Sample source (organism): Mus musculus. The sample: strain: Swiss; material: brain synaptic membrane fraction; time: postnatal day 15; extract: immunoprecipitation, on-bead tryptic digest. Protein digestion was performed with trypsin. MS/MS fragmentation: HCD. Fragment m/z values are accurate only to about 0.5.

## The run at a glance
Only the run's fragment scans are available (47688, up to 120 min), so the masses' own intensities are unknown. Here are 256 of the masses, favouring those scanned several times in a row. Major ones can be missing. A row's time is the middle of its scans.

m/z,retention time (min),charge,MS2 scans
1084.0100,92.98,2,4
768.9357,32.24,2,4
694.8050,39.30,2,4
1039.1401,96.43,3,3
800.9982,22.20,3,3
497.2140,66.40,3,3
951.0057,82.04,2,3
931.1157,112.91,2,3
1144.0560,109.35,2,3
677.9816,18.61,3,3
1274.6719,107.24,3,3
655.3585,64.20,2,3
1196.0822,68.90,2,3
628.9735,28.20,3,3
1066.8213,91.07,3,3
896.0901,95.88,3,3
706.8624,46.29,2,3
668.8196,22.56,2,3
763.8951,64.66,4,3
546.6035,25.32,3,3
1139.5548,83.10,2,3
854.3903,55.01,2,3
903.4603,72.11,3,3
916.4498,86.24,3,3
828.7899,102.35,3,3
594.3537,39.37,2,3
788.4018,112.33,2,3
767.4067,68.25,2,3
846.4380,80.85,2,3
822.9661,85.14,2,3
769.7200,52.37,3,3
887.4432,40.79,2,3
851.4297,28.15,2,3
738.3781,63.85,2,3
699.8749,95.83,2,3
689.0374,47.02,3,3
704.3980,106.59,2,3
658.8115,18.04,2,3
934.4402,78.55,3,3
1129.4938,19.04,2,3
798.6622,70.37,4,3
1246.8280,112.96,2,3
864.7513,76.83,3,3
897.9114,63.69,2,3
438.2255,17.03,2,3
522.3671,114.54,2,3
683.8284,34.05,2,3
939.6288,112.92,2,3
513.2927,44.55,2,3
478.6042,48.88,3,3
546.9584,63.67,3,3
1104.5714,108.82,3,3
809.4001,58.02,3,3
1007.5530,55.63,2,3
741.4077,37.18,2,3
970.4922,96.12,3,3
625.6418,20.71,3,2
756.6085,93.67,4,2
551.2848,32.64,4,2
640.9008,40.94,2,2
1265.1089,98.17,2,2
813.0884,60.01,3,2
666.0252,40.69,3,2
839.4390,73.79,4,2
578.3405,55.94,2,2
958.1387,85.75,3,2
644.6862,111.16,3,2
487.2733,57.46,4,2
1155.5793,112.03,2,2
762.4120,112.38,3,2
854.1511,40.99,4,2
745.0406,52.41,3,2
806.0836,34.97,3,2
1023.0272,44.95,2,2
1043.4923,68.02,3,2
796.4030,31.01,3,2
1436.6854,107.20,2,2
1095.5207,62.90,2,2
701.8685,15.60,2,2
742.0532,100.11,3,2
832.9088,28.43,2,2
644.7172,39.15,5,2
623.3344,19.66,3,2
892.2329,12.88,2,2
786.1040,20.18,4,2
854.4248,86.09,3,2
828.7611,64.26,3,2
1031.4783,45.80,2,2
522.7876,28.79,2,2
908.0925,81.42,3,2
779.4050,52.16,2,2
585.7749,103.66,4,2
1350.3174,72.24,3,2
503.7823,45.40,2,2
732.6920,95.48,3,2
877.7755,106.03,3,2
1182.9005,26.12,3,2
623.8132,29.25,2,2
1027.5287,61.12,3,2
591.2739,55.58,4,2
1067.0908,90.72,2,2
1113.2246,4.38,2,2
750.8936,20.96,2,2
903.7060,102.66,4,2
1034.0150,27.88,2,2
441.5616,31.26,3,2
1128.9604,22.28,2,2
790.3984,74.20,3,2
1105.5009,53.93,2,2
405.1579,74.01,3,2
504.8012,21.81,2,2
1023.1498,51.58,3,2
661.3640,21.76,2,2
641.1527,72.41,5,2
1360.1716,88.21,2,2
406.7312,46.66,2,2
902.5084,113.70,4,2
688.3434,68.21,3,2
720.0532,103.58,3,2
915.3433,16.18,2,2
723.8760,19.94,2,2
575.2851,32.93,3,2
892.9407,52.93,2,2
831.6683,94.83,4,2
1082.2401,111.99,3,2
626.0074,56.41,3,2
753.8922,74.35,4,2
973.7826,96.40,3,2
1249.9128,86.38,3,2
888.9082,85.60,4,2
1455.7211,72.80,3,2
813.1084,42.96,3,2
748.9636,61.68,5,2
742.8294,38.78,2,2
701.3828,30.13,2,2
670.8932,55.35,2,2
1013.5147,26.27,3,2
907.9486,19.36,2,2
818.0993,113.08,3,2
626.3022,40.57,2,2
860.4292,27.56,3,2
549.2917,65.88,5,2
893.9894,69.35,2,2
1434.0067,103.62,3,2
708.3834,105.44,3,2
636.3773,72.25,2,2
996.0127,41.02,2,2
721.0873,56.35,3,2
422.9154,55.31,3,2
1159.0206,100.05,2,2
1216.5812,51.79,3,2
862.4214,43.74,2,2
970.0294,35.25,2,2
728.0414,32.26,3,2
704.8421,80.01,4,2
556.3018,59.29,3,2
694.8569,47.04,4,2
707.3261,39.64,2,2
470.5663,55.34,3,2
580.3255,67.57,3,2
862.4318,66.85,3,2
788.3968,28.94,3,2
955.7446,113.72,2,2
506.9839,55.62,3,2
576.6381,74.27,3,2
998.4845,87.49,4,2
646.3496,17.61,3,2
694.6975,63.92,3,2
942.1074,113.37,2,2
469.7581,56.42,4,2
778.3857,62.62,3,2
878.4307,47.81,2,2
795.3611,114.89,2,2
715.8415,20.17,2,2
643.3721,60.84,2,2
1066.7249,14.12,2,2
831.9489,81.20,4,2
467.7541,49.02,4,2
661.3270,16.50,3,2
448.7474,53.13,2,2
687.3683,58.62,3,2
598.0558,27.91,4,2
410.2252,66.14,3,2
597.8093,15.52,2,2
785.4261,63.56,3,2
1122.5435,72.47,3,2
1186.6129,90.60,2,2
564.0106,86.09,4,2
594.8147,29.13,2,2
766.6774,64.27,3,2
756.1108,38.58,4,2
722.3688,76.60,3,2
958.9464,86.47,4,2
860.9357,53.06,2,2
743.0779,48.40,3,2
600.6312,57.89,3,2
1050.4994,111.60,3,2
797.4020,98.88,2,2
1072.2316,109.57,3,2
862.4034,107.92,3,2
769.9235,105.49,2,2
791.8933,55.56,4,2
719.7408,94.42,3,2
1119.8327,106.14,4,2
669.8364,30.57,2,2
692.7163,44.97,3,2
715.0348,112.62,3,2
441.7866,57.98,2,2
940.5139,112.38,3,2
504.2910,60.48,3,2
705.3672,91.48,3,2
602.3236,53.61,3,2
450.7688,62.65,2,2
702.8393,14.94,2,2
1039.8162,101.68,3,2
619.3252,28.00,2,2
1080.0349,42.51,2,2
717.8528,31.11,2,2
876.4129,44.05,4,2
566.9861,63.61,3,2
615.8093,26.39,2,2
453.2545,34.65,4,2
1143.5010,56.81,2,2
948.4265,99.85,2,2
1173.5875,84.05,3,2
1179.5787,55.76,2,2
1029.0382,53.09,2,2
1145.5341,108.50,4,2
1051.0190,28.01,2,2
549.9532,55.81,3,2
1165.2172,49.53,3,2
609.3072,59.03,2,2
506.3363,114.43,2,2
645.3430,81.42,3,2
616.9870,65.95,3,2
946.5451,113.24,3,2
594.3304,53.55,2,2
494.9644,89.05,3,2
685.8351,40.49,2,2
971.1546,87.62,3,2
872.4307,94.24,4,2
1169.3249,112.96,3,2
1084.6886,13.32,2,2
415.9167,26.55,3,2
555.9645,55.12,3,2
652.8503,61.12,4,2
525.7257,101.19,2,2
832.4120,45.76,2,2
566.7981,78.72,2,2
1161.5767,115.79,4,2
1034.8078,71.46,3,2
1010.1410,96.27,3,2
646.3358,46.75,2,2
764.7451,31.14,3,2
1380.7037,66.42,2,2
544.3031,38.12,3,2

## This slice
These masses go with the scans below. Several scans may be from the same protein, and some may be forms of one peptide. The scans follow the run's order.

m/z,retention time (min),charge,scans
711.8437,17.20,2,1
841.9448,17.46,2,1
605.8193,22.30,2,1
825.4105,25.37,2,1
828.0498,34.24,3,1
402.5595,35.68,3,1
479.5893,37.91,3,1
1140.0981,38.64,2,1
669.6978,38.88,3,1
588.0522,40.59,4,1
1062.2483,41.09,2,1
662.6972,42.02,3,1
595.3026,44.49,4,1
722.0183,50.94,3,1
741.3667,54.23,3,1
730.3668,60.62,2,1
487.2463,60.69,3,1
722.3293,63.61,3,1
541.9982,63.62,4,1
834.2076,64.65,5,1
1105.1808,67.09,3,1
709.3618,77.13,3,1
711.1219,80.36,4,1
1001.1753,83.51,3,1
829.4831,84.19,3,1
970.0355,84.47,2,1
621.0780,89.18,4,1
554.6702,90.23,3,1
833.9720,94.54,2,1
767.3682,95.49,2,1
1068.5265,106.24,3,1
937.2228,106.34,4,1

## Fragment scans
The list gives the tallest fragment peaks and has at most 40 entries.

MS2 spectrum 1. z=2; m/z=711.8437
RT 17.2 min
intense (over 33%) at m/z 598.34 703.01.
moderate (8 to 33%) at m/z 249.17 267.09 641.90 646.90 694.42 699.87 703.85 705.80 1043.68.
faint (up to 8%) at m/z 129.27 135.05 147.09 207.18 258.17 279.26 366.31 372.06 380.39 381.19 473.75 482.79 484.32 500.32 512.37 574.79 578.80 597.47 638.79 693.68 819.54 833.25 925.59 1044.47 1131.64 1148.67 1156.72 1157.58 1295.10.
Rank 1: EHISHVENAMQK
Confidence: firm
Peaks accounted for: 129.27 y1-H2O, 147.09 y1, 249.17 b2-H2O, 258.17 y2-NH3, 267.09 b2, 380.39 b3, 703.01 parent-H2O²⁺, 819.54 y7, 1043.68 y9, 1131.64 b10-NH3, 1148.67 b10, 1156.72 y10, 1157.58 y10 isotope

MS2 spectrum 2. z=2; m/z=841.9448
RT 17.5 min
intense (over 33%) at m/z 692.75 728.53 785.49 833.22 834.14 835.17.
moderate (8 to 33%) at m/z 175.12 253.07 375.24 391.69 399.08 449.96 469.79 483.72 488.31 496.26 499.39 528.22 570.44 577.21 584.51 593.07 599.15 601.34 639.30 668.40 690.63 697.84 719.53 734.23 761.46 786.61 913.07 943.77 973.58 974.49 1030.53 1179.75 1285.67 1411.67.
Rank 1: RLEESQGGPKPETVR
Confidence: good
Peaks accounted for: 175.12 y1, 253.07 b2-NH3, 375.24 y3, 399.08 b3, 528.22 b4, 601.34 y5, 833.22 parent-H2O²⁺, 1179.75 b11

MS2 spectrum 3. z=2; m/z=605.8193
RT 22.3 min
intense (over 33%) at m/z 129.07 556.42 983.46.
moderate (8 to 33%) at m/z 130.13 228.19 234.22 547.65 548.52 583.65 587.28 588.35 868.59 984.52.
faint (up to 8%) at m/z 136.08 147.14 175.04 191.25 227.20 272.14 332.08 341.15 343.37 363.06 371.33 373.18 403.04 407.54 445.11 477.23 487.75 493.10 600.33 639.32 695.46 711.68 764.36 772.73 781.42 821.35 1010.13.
Rank 1: VKDSSLAFESK
Confidence: firm
Peaks accounted for: 129.07 y1-H2O, 147.14 y1, 228.19 b2, 234.22 y2, 343.37 b3, 556.42 y10²⁺, 764.36 y7-NH3, 781.42 y7, 868.59 y8, 983.46 y9, 984.52 y9 isotope

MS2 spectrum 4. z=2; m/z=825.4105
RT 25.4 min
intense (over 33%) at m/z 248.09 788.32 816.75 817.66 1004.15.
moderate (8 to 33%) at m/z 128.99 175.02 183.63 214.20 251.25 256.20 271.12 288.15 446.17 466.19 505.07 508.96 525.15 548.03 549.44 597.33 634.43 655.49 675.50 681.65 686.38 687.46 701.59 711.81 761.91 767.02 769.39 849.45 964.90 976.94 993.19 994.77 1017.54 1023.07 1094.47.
Rank 1: MRPWDYPAKQETK
Confidence: firm
Peaks accounted for: 248.09 y2, 271.12 b2-NH3, 288.15 b2, 686.38 b5, 816.75 parent-H2O²⁺, 849.45 b6, 1017.54 b8

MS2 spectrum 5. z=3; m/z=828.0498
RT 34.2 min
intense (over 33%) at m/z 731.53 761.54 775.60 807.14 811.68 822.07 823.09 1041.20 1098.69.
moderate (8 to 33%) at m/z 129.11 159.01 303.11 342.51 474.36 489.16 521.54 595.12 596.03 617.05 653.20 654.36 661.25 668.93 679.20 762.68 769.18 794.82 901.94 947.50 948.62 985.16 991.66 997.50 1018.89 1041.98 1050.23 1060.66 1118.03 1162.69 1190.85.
Rank 1: TGKDSGNWDTSGSELSEGELEKR
Confidence: firm
Peaks accounted for: 303.11 y2, 474.36 y8²⁺ or y13³⁺, 489.16 b5, 731.53 y6, 761.54 y14²⁺, 775.60 y21³⁺, 811.68 b16²⁺, 822.07 parent-H2O³⁺, 947.50 y8, 997.50 y18²⁺, 1041.20 y19²⁺, 1060.66 y9, 1098.69 y20²⁺, 1162.69 y21²⁺, 1190.85 y22²⁺

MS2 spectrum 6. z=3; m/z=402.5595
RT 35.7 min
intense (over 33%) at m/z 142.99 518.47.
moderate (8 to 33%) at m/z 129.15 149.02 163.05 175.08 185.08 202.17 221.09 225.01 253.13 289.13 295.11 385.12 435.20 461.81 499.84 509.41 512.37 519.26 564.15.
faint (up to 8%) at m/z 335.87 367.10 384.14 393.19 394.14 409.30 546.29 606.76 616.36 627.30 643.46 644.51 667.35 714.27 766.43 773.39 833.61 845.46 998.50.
Rank 1: GIIRVEESFR
Confidence: firm
Peaks accounted for: 142.99 a2, 175.08 y1, 221.09 b4²⁺, 409.30 y3, 461.81 y7²⁺, 509.41 y8-H2O²⁺, 518.47 y8²⁺, 667.35 y5, 766.43 y6

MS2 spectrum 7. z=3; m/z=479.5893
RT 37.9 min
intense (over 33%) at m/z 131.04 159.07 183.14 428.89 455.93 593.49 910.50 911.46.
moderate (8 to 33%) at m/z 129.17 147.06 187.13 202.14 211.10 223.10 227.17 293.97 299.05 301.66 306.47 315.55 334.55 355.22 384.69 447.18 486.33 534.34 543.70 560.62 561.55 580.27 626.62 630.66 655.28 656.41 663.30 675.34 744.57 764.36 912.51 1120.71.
Rank 1: ASGTPLPEHTWLK
Confidence: good
Peaks accounted for: 129.17 y1-H2O, 131.04 a2, 147.06 y1, 299.05 b4-H2O, 455.93 y7²⁺, 560.62 y9²⁺, 580.27 b11-H2O²⁺, 910.50 y7, 911.46 y7 isotope, 1120.71 y9

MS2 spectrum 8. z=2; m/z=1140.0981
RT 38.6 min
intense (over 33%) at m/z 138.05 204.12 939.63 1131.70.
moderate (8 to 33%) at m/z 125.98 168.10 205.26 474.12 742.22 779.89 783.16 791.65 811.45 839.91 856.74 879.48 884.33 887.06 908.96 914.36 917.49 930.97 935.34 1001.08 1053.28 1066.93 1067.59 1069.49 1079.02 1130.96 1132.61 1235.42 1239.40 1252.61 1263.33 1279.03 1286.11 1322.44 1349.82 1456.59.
Rank 1: AAMEALQSQALHATSQQPLRK
Confidence: good
Peaks accounted for: 474.12 b5, 783.16 y14²⁺, 1066.93 b20²⁺, 1130.96 parent-H2O²⁺, 1322.44 b13, 1349.82 y12

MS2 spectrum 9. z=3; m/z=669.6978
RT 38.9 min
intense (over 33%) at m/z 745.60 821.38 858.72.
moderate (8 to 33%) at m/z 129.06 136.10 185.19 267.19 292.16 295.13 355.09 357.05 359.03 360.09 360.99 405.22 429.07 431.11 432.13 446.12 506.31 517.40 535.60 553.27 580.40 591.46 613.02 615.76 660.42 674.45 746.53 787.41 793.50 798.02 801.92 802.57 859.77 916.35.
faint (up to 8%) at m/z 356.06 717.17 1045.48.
Rank 1: no reliable match

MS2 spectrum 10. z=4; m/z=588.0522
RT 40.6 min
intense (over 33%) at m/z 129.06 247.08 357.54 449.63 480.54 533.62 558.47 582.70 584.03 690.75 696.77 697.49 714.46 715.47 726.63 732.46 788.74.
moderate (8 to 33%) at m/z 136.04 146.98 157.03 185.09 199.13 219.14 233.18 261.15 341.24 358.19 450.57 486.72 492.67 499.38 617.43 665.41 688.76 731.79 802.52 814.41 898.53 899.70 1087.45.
Rank 1: KGFGDPFSGKDPFAPSSSAKPPK
Confidence: good
Peaks accounted for: 129.06 y1-H2O, 146.98 y1, 341.24 y3, 358.19 y7²⁺, 617.43 b12²⁺, 690.75 b13²⁺, 714.46 y7, 715.47 y7 isotope, 726.63 b14²⁺, 898.53 y9

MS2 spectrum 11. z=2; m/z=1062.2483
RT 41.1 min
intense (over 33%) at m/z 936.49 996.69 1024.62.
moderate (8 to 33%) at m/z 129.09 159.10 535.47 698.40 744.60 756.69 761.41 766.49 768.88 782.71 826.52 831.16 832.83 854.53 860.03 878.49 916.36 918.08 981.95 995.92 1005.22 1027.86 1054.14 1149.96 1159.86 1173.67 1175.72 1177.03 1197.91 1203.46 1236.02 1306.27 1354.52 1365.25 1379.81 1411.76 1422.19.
Rank 1: no confident match

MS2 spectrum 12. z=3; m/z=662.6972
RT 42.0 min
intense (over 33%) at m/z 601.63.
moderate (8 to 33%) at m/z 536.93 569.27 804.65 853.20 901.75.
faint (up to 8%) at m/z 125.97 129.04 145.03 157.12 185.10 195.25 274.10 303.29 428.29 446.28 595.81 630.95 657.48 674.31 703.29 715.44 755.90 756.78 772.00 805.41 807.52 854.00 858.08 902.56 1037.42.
Rank 1: LAPPPPRTPEQVTEIANR
Confidence: good
Peaks accounted for: 185.10 b2, 536.93 y14³⁺, 569.27 y15³⁺, 601.63 y16³⁺, 755.90 y13²⁺, 804.65 y14²⁺, 853.20 y15²⁺, 901.75 y16²⁺

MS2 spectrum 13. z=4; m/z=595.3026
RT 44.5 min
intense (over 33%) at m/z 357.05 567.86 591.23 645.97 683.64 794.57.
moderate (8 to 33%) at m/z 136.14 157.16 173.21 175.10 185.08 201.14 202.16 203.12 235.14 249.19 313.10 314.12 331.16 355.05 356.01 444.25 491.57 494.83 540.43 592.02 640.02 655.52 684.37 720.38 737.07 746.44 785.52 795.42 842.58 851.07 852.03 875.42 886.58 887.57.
Rank 1: DSQLYALDYETLTRPHSGRR
Confidence: firm
Peaks accounted for: 136.14 immonium Y, 175.10 y1, 185.08 b2-H2O, 203.12 b2, 313.10 b3-H2O or y2-H2O, 331.16 y2 or b3, 444.25 b4, 540.43 y9²⁺, 567.86 y14³⁺, 645.97 y16³⁺, 655.52 y11²⁺, 683.64 y17³⁺ or b18³⁺, 737.07 y12²⁺, 794.57 y13²⁺, 851.07 y14²⁺, 886.58 y15²⁺

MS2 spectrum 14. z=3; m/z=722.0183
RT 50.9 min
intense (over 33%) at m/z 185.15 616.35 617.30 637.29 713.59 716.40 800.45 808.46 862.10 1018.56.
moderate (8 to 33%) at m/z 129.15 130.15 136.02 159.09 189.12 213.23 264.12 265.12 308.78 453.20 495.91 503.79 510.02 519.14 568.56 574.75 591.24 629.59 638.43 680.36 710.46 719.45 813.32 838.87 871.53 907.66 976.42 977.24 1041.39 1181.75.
Rank 1: FRVENGSTDESAAALPGTWR
Confidence: good
Peaks accounted for: 159.09 immonium W, 308.78 y5²⁺, 503.79 b9²⁺, 519.14 y4, 568.56 b10²⁺, 616.35 y5, 617.30 y5 isotope, 637.29 y12²⁺, 716.40 parent-H2O³⁺, 800.45 y7, 871.53 y8

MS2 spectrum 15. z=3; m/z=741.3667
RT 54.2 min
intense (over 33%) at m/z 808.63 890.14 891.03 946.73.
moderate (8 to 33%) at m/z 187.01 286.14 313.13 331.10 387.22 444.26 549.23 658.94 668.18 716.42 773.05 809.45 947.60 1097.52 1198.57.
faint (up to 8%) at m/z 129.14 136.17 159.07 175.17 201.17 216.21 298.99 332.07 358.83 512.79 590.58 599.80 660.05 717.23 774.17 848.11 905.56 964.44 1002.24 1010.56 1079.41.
Relative to scan 13, the neutral mass is about 156.10 Da lighter. Recurring here: that scan's b4. Moved by the same mass, divided by the ion's charge: that scan's y12²⁺ to 658.94 (y11²⁺ here), y13²⁺ to 716.42 (y12²⁺ here), y14²⁺ to 773.05 (y13²⁺ here), y15²⁺ to 808.63 (y14²⁺ here).
Rank 1: DSQLYALDYETLTRPHSGR
Confidence: firm
Peaks accounted for: 136.17 immonium Y, 313.13 b3-H2O, 331.10 b3, 444.26 b4, 512.79 y9²⁺, 599.80 b10²⁺, 658.94 y11²⁺, 668.18 y17-H2O³⁺, 716.42 y12²⁺, 773.05 y13²⁺, 808.63 y14²⁺, 890.14 y15²⁺, 905.56 y8-H2O, 946.73 y16²⁺, 1010.56 y17²⁺, 1198.57 b10

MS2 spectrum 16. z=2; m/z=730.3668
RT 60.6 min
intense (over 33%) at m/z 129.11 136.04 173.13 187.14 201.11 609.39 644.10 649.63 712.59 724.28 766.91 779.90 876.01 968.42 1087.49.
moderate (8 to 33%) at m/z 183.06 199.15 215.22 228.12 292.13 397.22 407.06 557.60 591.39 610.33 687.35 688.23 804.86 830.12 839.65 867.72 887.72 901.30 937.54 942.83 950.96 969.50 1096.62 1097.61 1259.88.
Rank 1: SLYQDLMPDLHK
Confidence: good
Peaks accounted for: 129.11 y1-H2O, 136.04 immonium Y, 173.13 a2, 183.06 b2-H2O, 201.11 b2, 397.22 y3, 591.39 y5-H2O, 609.39 y5, 610.33 y5 isotope, 968.42 y8, 969.50 y8 isotope, 1096.62 y9, 1259.88 y10

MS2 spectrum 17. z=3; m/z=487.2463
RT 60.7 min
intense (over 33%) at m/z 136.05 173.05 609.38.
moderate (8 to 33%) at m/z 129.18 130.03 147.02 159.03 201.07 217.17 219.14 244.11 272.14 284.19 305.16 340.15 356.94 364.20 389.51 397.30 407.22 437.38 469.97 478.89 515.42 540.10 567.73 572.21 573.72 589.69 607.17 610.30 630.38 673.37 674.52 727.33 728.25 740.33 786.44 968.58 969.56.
The same neutral mass as scan 16, at another charge and at about the same time. Recurring here: that scan's b2, y3, y5 and y8.
Rank 1: SLYQDLMPDLHK
Confidence: firm
Peaks accounted for: 129.18 y1-H2O, 136.05 immonium Y, 147.02 y1, 173.05 a2, 201.07 b2, 284.19 y2, 305.16 y5²⁺, 364.20 b3, 397.30 y3, 607.17 b5, 609.38 y5, 610.30 y5 isotope, 630.38 y10²⁺, 740.33 y6, 968.58 y8

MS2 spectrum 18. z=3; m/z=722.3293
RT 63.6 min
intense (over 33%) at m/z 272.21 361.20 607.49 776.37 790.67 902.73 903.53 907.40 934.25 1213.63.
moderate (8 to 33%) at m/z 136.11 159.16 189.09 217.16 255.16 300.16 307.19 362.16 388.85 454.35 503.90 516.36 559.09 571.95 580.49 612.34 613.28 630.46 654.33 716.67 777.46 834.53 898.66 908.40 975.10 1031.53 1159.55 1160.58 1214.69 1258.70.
Rank 1: SEDTAREIEQVMYHDWR
Confidence: firm
Peaks accounted for: 136.11 immonium Y, 159.16 immonium W, 189.09 a2, 217.16 b2, 307.19 y4²⁺, 361.20 y2, 362.16 y2 isotope, 388.85 y5²⁺, 454.35 y6²⁺, 503.90 y7²⁺, 516.36 b9²⁺, 580.49 b10²⁺, 612.34 y14³⁺, 613.28 y4, 716.67 parent-H2O³⁺, 776.37 y5, 777.46 y5 isotope, 902.73 b15²⁺, 907.40 y6, 908.40 y6 isotope, 975.10 y15²⁺, 1031.53 b9, 1159.55 b10, 1160.58 b10 isotope, 1258.70 b11

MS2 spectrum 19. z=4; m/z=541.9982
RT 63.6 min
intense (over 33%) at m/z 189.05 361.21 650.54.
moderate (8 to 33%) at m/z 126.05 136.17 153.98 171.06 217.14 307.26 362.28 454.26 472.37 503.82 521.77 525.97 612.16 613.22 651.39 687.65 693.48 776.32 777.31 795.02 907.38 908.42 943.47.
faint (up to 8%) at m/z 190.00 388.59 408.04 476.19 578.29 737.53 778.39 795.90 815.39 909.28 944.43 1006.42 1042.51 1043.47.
The same neutral mass as scan 18, at another charge and at about the same time. The peaks in common include scan 18's y4, y4²⁺, y5, y5²⁺, y6, y6²⁺, y7²⁺ and y14³⁺.
Rank 1: SEDTAREIEQVMYHDWR
Confidence: firm
Peaks accounted for: 136.17 immonium Y, 189.05 a2, 217.14 b2, 307.26 y4²⁺, 361.21 y2, 362.28 y2 isotope, 388.59 y5²⁺, 454.26 y6²⁺, 476.19 y3, 503.82 y7²⁺, 578.29 y13³⁺, 612.16 y14³⁺, 613.22 y4, 650.54 y15³⁺, 693.48 y16³⁺, 776.32 y5, 777.31 y5 isotope, 907.38 y6, 908.42 y6 isotope, 1006.42 y7

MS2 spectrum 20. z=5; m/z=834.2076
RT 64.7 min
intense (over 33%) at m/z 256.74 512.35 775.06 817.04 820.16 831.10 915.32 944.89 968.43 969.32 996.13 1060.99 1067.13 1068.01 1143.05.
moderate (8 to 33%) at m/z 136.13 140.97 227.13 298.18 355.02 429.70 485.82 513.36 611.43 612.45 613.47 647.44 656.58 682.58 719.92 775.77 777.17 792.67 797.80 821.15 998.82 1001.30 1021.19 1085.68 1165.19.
Rank 1: APEPNNHTEYASIETGKVPRPEDTLTYADLDMVHLSR
Confidence: good
Peaks accounted for: 136.13 immonium Y, 140.97 a2, 256.74 y4²⁺, 298.18 b3, 429.70 y7²⁺, 485.82 y8²⁺, 512.35 y4, 513.36 y4 isotope, 611.43 y5, 647.44 b12-H2O²⁺ or b18³⁺, 656.58 b12²⁺, 777.17 y20³⁺ or b14²⁺, 915.32 y24³⁺, 1085.68 y9

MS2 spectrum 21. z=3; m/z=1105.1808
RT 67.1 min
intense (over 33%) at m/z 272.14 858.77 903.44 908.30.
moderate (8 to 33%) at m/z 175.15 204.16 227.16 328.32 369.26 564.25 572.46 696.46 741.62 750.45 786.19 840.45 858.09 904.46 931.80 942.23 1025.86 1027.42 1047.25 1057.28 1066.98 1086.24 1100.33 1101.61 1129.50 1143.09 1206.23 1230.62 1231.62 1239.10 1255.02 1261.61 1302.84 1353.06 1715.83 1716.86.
Rank 1: DTDRAASSVPETPTAVPAASSSSWDTYYQPR
Confidence: good
Peaks accounted for: 175.15 y1, 272.14 y2, 741.62 b15-H2O²⁺, 750.45 b15²⁺, 858.77 y15²⁺, 903.44 b9, 904.46 b9 isotope, 908.30 y16²⁺, 1066.98 y30³⁺, 1101.61 a11, 1129.50 b11, 1206.23 y22²⁺, 1230.62 b12, 1231.62 b12 isotope, 1715.83 y15, 1716.86 y15 isotope

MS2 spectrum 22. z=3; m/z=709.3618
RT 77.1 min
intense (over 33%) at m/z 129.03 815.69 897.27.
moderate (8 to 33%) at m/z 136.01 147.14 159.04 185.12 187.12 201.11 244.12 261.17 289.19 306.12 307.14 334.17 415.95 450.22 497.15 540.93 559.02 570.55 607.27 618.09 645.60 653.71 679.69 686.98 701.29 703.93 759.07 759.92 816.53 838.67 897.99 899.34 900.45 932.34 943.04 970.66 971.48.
Rank 1: WFYIDFGGLKPSGSEPTPK
Confidence: good
Peaks accounted for: 129.03 y1-H2O, 136.01 immonium Y, 147.14 y1, 159.04 immonium W, 244.12 y2, 306.12 a2, 334.17 b2, 450.22 y9²⁺, 497.15 b3, 701.29 y14²⁺, 759.07 y15²⁺, 815.69 y16²⁺, 897.27 y17²⁺, 899.34 y9, 900.45 y9 isotope, 970.66 y18²⁺

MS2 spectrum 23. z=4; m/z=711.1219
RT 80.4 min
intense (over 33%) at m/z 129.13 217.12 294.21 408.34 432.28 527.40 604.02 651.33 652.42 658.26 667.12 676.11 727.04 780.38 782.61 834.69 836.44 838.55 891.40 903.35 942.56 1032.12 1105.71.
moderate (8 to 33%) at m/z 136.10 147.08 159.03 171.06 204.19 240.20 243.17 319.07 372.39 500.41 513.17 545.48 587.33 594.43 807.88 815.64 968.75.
Rank 1: EIFHPEIQKDLLVLEEQEGSVNFK
Confidence: good
Peaks accounted for: 129.13 y1-H2O, 147.08 y1, 243.17 b2, 294.21 y2, 372.39 b3-H2O, 408.34 y3, 527.40 b4, 594.43 y5, 651.33 y6, 652.42 y6 isotope, 676.11 b11²⁺, 780.38 y7, 838.55 b14²⁺, 903.35 b15²⁺

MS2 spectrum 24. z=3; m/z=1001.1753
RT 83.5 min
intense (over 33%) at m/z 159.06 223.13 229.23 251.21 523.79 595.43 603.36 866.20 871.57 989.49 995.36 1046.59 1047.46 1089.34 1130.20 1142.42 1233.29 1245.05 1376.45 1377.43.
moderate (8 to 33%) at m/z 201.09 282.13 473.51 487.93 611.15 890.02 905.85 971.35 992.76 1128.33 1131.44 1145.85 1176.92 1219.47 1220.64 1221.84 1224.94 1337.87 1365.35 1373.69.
Rank 1: HIGNDIVTIVFQEGEESSPAFKPSMIR
Confidence: good
Peaks accounted for: 223.13 a2, 251.21 b2, 473.51 b9-H2O²⁺, 487.93 y13-H2O³⁺ or y13-NH3³⁺, 523.79 y9²⁺, 603.36 y5, 611.15 y11²⁺, 905.85 b25³⁺, 995.36 parent-H2O³⁺, 1046.59 y9, 1176.92 y21²⁺, 1220.64 y11, 1233.29 y22²⁺, 1337.87 b12, 1376.45 y25²⁺

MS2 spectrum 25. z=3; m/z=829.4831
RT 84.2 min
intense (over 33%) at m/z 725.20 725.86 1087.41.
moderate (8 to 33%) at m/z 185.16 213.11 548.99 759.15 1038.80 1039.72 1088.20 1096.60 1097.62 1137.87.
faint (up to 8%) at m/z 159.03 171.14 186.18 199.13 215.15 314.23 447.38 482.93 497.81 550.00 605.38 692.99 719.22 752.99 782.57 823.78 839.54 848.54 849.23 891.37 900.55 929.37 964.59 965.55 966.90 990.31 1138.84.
Rank 1: VITPPTSIGLGVAAIPVTHSLSLSR
Confidence: good
Peaks accounted for: 185.16 a2, 213.11 b2, 314.23 b3, 548.99 y10²⁺, 605.38 y11²⁺, 692.99 y21³⁺, 725.20 y22³⁺, 725.86 y14²⁺, 759.15 y23³⁺, 823.78 parent-H2O³⁺, 839.54 y17²⁺, 848.54 b9-H2O, 900.55 y8, 990.31 y20²⁺, 1038.80 y21²⁺, 1087.41 y22²⁺, 1096.60 y10, 1097.62 y10 isotope, 1137.87 y23²⁺

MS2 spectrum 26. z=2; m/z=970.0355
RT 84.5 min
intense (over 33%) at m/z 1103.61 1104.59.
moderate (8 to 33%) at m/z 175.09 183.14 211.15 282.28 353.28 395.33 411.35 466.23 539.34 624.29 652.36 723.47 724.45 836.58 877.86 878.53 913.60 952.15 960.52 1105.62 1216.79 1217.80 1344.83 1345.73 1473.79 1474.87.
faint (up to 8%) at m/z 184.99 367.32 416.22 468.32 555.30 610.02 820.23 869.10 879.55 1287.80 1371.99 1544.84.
Rank 1: IAPLAEGALPYNLAELQR
Confidence: firm
Peaks accounted for: 175.09 y1, 184.99 b2, 282.28 b3, 367.32 a4, 395.33 b4, 416.22 y3, 466.23 b5, 624.29 a7, 652.36 b7, 723.47 b8, 724.45 b8 isotope, 836.58 b9, 869.10 y16-H2O²⁺, 913.60 y17²⁺, 1103.61 y9, 1104.59 y9 isotope, 1216.79 y10, 1217.80 y10 isotope, 1287.80 y11, 1344.83 y12, 1345.73 y12 isotope, 1473.79 y13, 1474.87 y13 isotope, 1544.84 y14

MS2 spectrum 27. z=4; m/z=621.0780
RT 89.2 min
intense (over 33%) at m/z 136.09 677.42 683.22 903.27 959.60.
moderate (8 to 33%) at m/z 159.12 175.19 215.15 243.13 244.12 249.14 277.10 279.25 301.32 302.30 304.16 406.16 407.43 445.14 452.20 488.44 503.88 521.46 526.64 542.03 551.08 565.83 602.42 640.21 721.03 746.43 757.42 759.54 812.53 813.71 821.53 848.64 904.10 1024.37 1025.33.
Rank 1: ASYLEIYQEEIRDLLSKEPGK
Confidence: firm
Peaks accounted for: 136.09 immonium Y, 159.12 b2, 301.32 y3, 304.16 b3-H2O, 602.42 y15³⁺, 640.21 y16³⁺, 677.42 b6, 683.22 y17³⁺, 721.03 y18³⁺, 757.42 y13²⁺, 812.53 y14-H2O²⁺ or a7, 821.53 y14²⁺, 903.27 y15²⁺, 959.60 y16²⁺, 1024.37 y17²⁺

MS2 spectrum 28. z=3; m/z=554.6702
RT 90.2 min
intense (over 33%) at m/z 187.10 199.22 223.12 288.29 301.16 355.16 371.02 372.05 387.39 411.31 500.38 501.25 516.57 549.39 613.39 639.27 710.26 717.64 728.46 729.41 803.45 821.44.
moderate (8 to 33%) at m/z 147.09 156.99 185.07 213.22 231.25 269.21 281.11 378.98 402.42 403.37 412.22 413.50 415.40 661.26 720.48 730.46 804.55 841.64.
Rank 1: QIHVLETLDLLVLR
Confidence: firm
Peaks accounted for: 288.29 y2, 387.39 y3, 402.42 b7-H2O²⁺, 411.31 b7²⁺, 500.38 y4, 613.39 y5, 720.48 b6, 728.46 y6, 729.41 y6 isotope, 821.44 b7, 841.64 y7

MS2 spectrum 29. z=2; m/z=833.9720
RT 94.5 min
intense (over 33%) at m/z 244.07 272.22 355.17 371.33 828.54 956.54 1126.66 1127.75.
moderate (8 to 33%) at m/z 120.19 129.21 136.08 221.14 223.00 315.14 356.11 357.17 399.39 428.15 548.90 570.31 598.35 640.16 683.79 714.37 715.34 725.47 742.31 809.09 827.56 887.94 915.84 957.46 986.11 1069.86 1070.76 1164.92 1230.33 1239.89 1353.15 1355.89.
Rank 1: IAQDLGLELTELVPR
Confidence: firm
Peaks accounted for: 272.22 y2, 371.33 y3, 428.15 b4, 570.31 a6, 598.35 b6, 714.37 y6, 827.56 y7, 956.54 y8, 957.46 y8 isotope, 1069.86 y9, 1126.66 y10, 1127.75 y10 isotope, 1239.89 y11

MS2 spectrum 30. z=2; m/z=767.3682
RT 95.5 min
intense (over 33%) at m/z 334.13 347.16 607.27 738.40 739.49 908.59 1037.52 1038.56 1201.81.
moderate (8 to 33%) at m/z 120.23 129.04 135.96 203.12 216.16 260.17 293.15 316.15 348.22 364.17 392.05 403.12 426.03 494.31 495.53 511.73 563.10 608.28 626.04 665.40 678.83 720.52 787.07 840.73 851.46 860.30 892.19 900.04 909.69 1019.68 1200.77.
Rank 1: SDMYEGLPFFSKL
Confidence: firm
Peaks accounted for: 120.23 immonium F, 135.96 immonium Y, 203.12 b2, 260.17 y2, 316.15 b3-H2O, 334.13 b3, 347.16 y3, 494.31 y4, 738.40 y6, 739.49 y6 isotope, 851.46 y7, 908.59 y8, 909.69 y8 isotope, 1037.52 y9, 1200.77 y10

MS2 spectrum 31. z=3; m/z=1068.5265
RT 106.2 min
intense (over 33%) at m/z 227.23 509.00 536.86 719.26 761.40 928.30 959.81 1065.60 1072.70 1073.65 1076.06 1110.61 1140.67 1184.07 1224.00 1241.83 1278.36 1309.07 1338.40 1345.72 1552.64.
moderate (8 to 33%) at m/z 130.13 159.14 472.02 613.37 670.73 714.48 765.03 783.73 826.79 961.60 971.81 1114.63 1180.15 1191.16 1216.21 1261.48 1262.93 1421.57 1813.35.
Rank 1: VREDLPEGTIIMWLEAYDPDVGQSSQVR
Confidence: good
Peaks accounted for: 159.14 immonium W, 536.86 y10²⁺, 613.37 b5, 761.40 y7, 1072.70 y10, 1073.65 y10 isotope, 1110.61 b10, 1241.83 b22-H2O²⁺, 1421.57 y13, 1552.64 y27²⁺

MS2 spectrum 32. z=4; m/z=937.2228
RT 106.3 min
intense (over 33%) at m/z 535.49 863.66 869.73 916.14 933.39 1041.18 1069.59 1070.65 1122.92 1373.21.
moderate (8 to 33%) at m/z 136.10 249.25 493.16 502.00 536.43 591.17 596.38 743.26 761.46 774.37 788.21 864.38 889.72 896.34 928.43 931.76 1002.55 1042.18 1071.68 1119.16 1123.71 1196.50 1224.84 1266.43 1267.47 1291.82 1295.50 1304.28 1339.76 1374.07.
Rank 1: FRADTGLKLPDFQDSIFEYFNTAPLAHDLTFR
Confidence: good
Peaks accounted for: 136.10 immonium Y, 502.00 b9²⁺, 535.49 y9²⁺, 591.17 b5, 761.46 b7, 788.21 y6, 869.73 b22³⁺, 889.72 b8, 1002.55 b9, 1041.18 b18²⁺, 1069.59 y9, 1070.65 y9 isotope, 1122.92 b19²⁺, 1196.50 b20²⁺, 1266.43 y21²⁺

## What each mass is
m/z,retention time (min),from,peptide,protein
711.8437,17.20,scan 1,EHISHVENAMQK,Txndc11
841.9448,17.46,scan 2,RLEESQGGPKPETVR,Garnl3
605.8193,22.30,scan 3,VKDSSLAFESK,Cdc42bpb
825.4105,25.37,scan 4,MRPWDYPAKQETK,Mrps34
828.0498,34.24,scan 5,TGKDSGNWDTSGSELSEGELEKR,Prpf40a
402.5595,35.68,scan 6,GIIRVEESFR,Edem3
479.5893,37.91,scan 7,ASGTPLPEHTWLK,Txndc11
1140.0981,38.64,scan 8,AAMEALQSQALHATSQQPLRK,Septin8
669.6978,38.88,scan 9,unassigned,-
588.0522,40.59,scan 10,KGFGDPFSGKDPFAPSSSAKPPK,Eps15l1
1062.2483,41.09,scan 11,unassigned,-
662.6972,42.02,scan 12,LAPPPPRTPEQVTEIANR,Timm50
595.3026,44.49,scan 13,DSQLYALDYETLTRPHSGRR,Mrps34
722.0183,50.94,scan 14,FRVENGSTDESAAALPGTWR,Garnl3
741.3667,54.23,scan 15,DSQLYALDYETLTRPHSGR,Mrps34
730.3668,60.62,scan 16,SLYQDLMPDLHK,Garnl3
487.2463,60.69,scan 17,SLYQDLMPDLHK,Garnl3
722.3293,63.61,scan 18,SEDTAREIEQVMYHDWR,Mrps34
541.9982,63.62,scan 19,SEDTAREIEQVMYHDWR,Mrps34
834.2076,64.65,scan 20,APEPNNHTEYASIETGKVPRPEDTLTYADLDMVHLSR,Ptpns1
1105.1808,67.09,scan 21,DTDRAASSVPETPTAVPAASSSSWDTYYQPR,Abhd16a
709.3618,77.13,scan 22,WFYIDFGGLKPSGSEPTPK,Slc25a12
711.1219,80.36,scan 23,EIFHPEIQKDLLVLEEQEGSVNFK,Garnl3
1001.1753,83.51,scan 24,HIGNDIVTIVFQEGEESSPAFKPSMIR,Garnl3
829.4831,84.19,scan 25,VITPPTSIGLGVAAIPVTHSLSLSR,Garnl3
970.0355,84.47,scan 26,IAPLAEGALPYNLAELQR,Slc25a12
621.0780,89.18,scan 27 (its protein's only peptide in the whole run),ASYLEIYQEEIRDLLSKEPGK,Kif3c (rests on one peptide)
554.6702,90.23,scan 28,QIHVLETLDLLVLR,Garnl3
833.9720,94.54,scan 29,IAQDLGLELTELVPR,Pcdha4 (or a close relative)
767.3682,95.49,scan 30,SDMYEGLPFFSKL,Pnpla8
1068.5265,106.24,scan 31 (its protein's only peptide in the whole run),VREDLPEGTIIMWLEAYDPDVGQSSQVR,Fat1 (rests on one peptide)
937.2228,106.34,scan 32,FRADTGLKLPDFQDSIFEYFNTAPLAHDLTFR,Cdc42bpb

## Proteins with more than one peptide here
- Scans 1 and 7: 2 peptides of Thioredoxin domain-containing protein 11 (Txndc11, Q8K2W3). These scans cover residues 795-806 and 873-885 of its 948 residues.
- Scans 2, 14, 16, 17, 23, 24, 25 and 28: 7 peptides of GTPase-activating Rap/Ran-GAP domain-like protein 3 (Garnl3, Q3V0G7). These scans cover residues 87-106, 204-227, 320-346, 429-440, 554-567, 899-923 and 961-975 of its 1038 residues.
- Scans 3 and 32: 2 peptides of Serine/threonine-protein kinase MRCK beta (Cdc42bpb, Q7TT50). These scans cover residues 900-910 and 936-967 of its 1713 residues.
- Scans 4, 13, 15, 18 and 19: 4 peptides of Small ribosomal subunit protein mS34 (Mrps34, Q9JIK9). These scans cover residues 30-49, 124-140 and 198-210 of its 218 residues.
- Scans 22 and 26: 2 peptides of Electrogenic aspartate/glutamate antiporter SLC25A12, mitochondrial (Slc25a12, Q8BH59). These scans cover residues 292-309 and 604-622 of its 677 residues.